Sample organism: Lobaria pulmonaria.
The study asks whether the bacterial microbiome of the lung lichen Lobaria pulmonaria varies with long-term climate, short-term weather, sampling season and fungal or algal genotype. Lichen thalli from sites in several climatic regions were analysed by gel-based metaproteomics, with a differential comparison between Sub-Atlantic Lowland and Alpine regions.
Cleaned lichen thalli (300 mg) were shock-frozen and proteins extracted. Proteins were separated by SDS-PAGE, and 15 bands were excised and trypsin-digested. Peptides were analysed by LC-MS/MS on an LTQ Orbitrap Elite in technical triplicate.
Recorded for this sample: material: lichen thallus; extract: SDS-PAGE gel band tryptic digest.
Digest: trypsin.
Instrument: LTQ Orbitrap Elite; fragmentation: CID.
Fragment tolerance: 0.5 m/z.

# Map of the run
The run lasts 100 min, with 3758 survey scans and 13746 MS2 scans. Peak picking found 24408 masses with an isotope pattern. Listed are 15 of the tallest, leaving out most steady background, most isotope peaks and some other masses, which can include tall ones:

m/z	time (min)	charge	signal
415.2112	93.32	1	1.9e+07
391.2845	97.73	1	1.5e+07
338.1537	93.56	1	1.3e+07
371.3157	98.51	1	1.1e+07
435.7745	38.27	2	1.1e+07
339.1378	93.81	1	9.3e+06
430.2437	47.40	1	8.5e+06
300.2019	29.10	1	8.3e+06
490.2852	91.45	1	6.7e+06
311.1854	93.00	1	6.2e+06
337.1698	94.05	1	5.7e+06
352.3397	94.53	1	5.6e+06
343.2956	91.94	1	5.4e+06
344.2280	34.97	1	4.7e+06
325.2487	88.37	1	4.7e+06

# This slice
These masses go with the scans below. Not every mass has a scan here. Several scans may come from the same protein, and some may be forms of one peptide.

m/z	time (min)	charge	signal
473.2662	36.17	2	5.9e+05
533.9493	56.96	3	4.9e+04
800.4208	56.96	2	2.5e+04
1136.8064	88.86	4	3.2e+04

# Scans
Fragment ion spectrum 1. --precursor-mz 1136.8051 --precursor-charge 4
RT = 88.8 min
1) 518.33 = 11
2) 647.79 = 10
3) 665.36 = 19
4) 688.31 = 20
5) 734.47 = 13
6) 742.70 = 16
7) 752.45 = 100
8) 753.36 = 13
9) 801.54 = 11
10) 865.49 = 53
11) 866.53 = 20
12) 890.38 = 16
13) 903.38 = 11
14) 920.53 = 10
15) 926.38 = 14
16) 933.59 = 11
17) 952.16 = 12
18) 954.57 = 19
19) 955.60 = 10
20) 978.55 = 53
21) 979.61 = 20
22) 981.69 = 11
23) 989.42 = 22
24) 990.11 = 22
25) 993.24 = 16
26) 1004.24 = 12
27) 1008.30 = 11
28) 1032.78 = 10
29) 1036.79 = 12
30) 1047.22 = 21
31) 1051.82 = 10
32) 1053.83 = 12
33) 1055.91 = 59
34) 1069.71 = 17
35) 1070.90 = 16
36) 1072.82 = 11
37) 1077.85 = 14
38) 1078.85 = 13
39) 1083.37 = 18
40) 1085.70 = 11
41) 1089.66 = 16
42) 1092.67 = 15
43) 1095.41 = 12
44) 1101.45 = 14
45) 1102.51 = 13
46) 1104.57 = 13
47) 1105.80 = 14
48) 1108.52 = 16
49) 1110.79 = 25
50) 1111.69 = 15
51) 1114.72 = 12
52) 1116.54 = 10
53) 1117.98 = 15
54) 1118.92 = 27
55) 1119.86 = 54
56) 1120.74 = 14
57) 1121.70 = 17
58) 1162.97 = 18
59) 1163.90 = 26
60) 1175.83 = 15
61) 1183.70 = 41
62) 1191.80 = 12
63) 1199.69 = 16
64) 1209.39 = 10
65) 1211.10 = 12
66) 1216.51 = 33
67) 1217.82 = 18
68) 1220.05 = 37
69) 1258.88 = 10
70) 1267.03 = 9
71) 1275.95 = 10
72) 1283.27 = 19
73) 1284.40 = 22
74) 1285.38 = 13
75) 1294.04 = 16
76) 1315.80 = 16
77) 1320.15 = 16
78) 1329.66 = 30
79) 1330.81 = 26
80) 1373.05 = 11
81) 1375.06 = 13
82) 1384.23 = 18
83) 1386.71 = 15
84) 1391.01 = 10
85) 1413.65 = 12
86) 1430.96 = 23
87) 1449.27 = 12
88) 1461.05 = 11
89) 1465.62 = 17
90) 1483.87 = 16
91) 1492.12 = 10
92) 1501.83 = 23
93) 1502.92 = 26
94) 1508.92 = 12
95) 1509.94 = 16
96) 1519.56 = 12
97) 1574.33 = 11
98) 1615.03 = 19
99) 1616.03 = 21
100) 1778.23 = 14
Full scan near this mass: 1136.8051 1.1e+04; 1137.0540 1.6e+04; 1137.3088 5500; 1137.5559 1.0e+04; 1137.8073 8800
Interpretation: LDNLQQEIDFLTALYQAELSQMQTQ[+0.9840]ISETNVILSM[+15.9949]DNNR, outside chance, 30%; alternatively LDNLQQEIDFLTALYQAELSQMQTQISETN[+0.9840]VILSM[+15.9949]DNNR, outside chance, 25%; alternatively LDNLQQEIDFLTALYQAELSQMQTQISETNVILSM[+15.9949]DNNR with an M+1 precursor, outside chance, 15%; alternatively LDNLQQEIDFLTALYQAELSQMQ[+0.9840]TQISETNVILSM[+15.9949]DNNR, outside chance, 10%; alternatively another sequence or form, outside chance, 20%
Fragment annotation (first sequence): 518.33 -> y(4), 665.36 -> y(5), 752.45 -> y(6), 753.36 -> y(6)+i, 865.49 -> y(7), 866.53 -> y(7)+i, 954.57 -> b(8), 955.60 -> b(8)+i, 978.55 -> y(8), 979.61 -> y(8)+i, 1055.91 -> y(18)^2, 1069.71 -> b(9), 1119.86 -> y(19)^2, 1163.90 -> y(20)^2, 1191.80 -> y(10), 1216.51 -> b(10), 1217.82 -> b(21)^2, 1220.05 -> y(21)^2, 1283.27 -> b(22)^2, 1320.15 -> y(23)^2, 1329.66 -> b(11), 1330.81 -> b(11)+i, 1384.23 -> y(24)^2, 1430.96 -> b(12), 1483.87 -> b(13)-H2O, 1501.83 -> b(13), 1502.92 -> b(13)+i, 1508.92 -> y(13), 1615.03 -> b(14), 1616.03 -> b(14)+i

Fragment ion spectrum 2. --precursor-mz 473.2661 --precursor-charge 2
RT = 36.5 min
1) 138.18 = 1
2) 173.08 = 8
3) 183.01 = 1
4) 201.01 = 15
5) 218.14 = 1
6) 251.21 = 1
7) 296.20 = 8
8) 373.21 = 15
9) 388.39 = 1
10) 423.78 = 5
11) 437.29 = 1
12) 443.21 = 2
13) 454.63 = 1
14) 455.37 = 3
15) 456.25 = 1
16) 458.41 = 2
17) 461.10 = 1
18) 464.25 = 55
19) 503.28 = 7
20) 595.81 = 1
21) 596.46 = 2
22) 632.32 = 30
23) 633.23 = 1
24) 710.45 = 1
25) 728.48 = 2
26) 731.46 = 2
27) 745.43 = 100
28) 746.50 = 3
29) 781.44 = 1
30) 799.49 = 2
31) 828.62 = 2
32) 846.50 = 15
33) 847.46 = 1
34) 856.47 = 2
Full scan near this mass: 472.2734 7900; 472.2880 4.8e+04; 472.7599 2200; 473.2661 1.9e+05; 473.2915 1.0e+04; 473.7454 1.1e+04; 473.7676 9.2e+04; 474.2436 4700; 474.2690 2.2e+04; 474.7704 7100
Interpretation: AEIEN[+0.9840]IKK, secure, 98%
Fragment annotation: 173.08 -> a(2), 201.01 -> b(2), 296.20 -> b(3)-H2O, 373.21 -> y(6)^2, 443.21 -> b(4), 464.25 -> p-H2O^2, 503.28 -> y(4), 632.32 -> y(5), 633.23 -> y(5)+i, 745.43 -> y(6), 746.50 -> y(6)+i, 856.47 -> y(7)-H2O

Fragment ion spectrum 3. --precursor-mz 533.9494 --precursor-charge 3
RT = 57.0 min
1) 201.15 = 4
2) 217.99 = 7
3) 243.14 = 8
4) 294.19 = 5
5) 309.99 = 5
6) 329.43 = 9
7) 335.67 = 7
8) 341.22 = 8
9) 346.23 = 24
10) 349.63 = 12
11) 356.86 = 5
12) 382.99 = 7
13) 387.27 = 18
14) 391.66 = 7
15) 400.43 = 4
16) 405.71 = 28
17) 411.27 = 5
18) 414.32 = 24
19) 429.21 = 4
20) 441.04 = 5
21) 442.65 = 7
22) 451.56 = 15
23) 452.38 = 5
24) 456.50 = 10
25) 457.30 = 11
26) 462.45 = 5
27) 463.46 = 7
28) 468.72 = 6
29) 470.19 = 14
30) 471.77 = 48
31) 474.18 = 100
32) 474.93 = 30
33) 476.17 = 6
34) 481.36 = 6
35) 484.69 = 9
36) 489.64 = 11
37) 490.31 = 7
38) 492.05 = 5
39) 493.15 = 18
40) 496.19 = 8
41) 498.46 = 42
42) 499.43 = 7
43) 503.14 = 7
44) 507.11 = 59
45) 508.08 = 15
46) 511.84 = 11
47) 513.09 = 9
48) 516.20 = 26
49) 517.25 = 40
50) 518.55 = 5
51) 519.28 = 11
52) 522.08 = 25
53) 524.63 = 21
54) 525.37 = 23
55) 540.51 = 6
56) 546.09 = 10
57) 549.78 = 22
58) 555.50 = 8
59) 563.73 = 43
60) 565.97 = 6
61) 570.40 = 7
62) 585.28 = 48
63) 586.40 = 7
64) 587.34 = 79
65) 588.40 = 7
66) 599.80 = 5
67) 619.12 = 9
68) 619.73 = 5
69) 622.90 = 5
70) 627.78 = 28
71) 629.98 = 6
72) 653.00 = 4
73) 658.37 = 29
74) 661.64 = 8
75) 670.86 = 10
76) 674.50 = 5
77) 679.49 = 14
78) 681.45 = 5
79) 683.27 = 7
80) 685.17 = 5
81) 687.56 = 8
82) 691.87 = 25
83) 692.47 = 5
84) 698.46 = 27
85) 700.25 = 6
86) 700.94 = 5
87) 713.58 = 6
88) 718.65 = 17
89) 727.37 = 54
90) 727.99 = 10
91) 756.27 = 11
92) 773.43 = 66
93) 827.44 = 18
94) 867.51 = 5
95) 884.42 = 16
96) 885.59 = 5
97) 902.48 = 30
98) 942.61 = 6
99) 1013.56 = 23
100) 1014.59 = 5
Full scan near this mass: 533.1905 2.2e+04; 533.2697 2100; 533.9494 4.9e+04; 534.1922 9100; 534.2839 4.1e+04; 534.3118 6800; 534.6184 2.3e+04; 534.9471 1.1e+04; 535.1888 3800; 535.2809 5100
Interpretation: NKLNDLEDALQQAK, secure, 99%
Fragment annotation: 201.15 -> y(2)-NH3, 243.14 -> b(2), 346.23 -> y(3), 349.63 -> b(6)^2, 387.27 -> y(7)^2, 414.32 -> b(7)^2, 470.19 -> b(4), 471.77 -> b(8)^2, 474.18 -> y(4), 498.46 -> b(9)-H2O^2, 507.11 -> b(9)^2, 563.73 -> b(10)^2, 565.97 -> y(10)^2, 585.28 -> b(5), 586.40 -> b(5)+i, 587.34 -> y(5), 588.40 -> y(5)+i, 622.90 -> y(11)^2, 627.78 -> b(11)^2, 658.37 -> y(6), 679.49 -> y(12)^2, 691.87 -> b(12)^2, 698.46 -> b(6), 727.37 -> b(13)^2, 773.43 -> y(7), 827.44 -> b(7), 884.42 -> y(8)-H2O, 885.59 -> y(8)-H2O+i, 902.48 -> y(8), 942.61 -> b(8), 1013.56 -> b(9), 1014.59 -> b(9)+i

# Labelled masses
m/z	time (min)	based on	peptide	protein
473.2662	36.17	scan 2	AEIEN[+0.9840]IKK	-
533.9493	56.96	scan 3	NKLNDLEDALQQAK	KRT1 of Homo sapiens (or a close relative), a contaminant
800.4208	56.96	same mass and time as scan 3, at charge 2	NKLNDLEDALQQAK	KRT1 of Homo sapiens (or a close relative), a contaminant
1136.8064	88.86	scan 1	LDNLQQEIDFLTALYQAELSQMQTQ[+0.9840]ISETNVILSM[+15.9949]DNNR (modification uncertain)	KRT1 of Homo sapiens (or a close relative), a contaminant

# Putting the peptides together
- Scans 1 and 3: 2 peptides of Keratin, type II cytoskeletal 1 (KRT1, P04264, Homo sapiens), a common contaminant. These scans cover residues 305-343 and 442-455 of its 644 residues.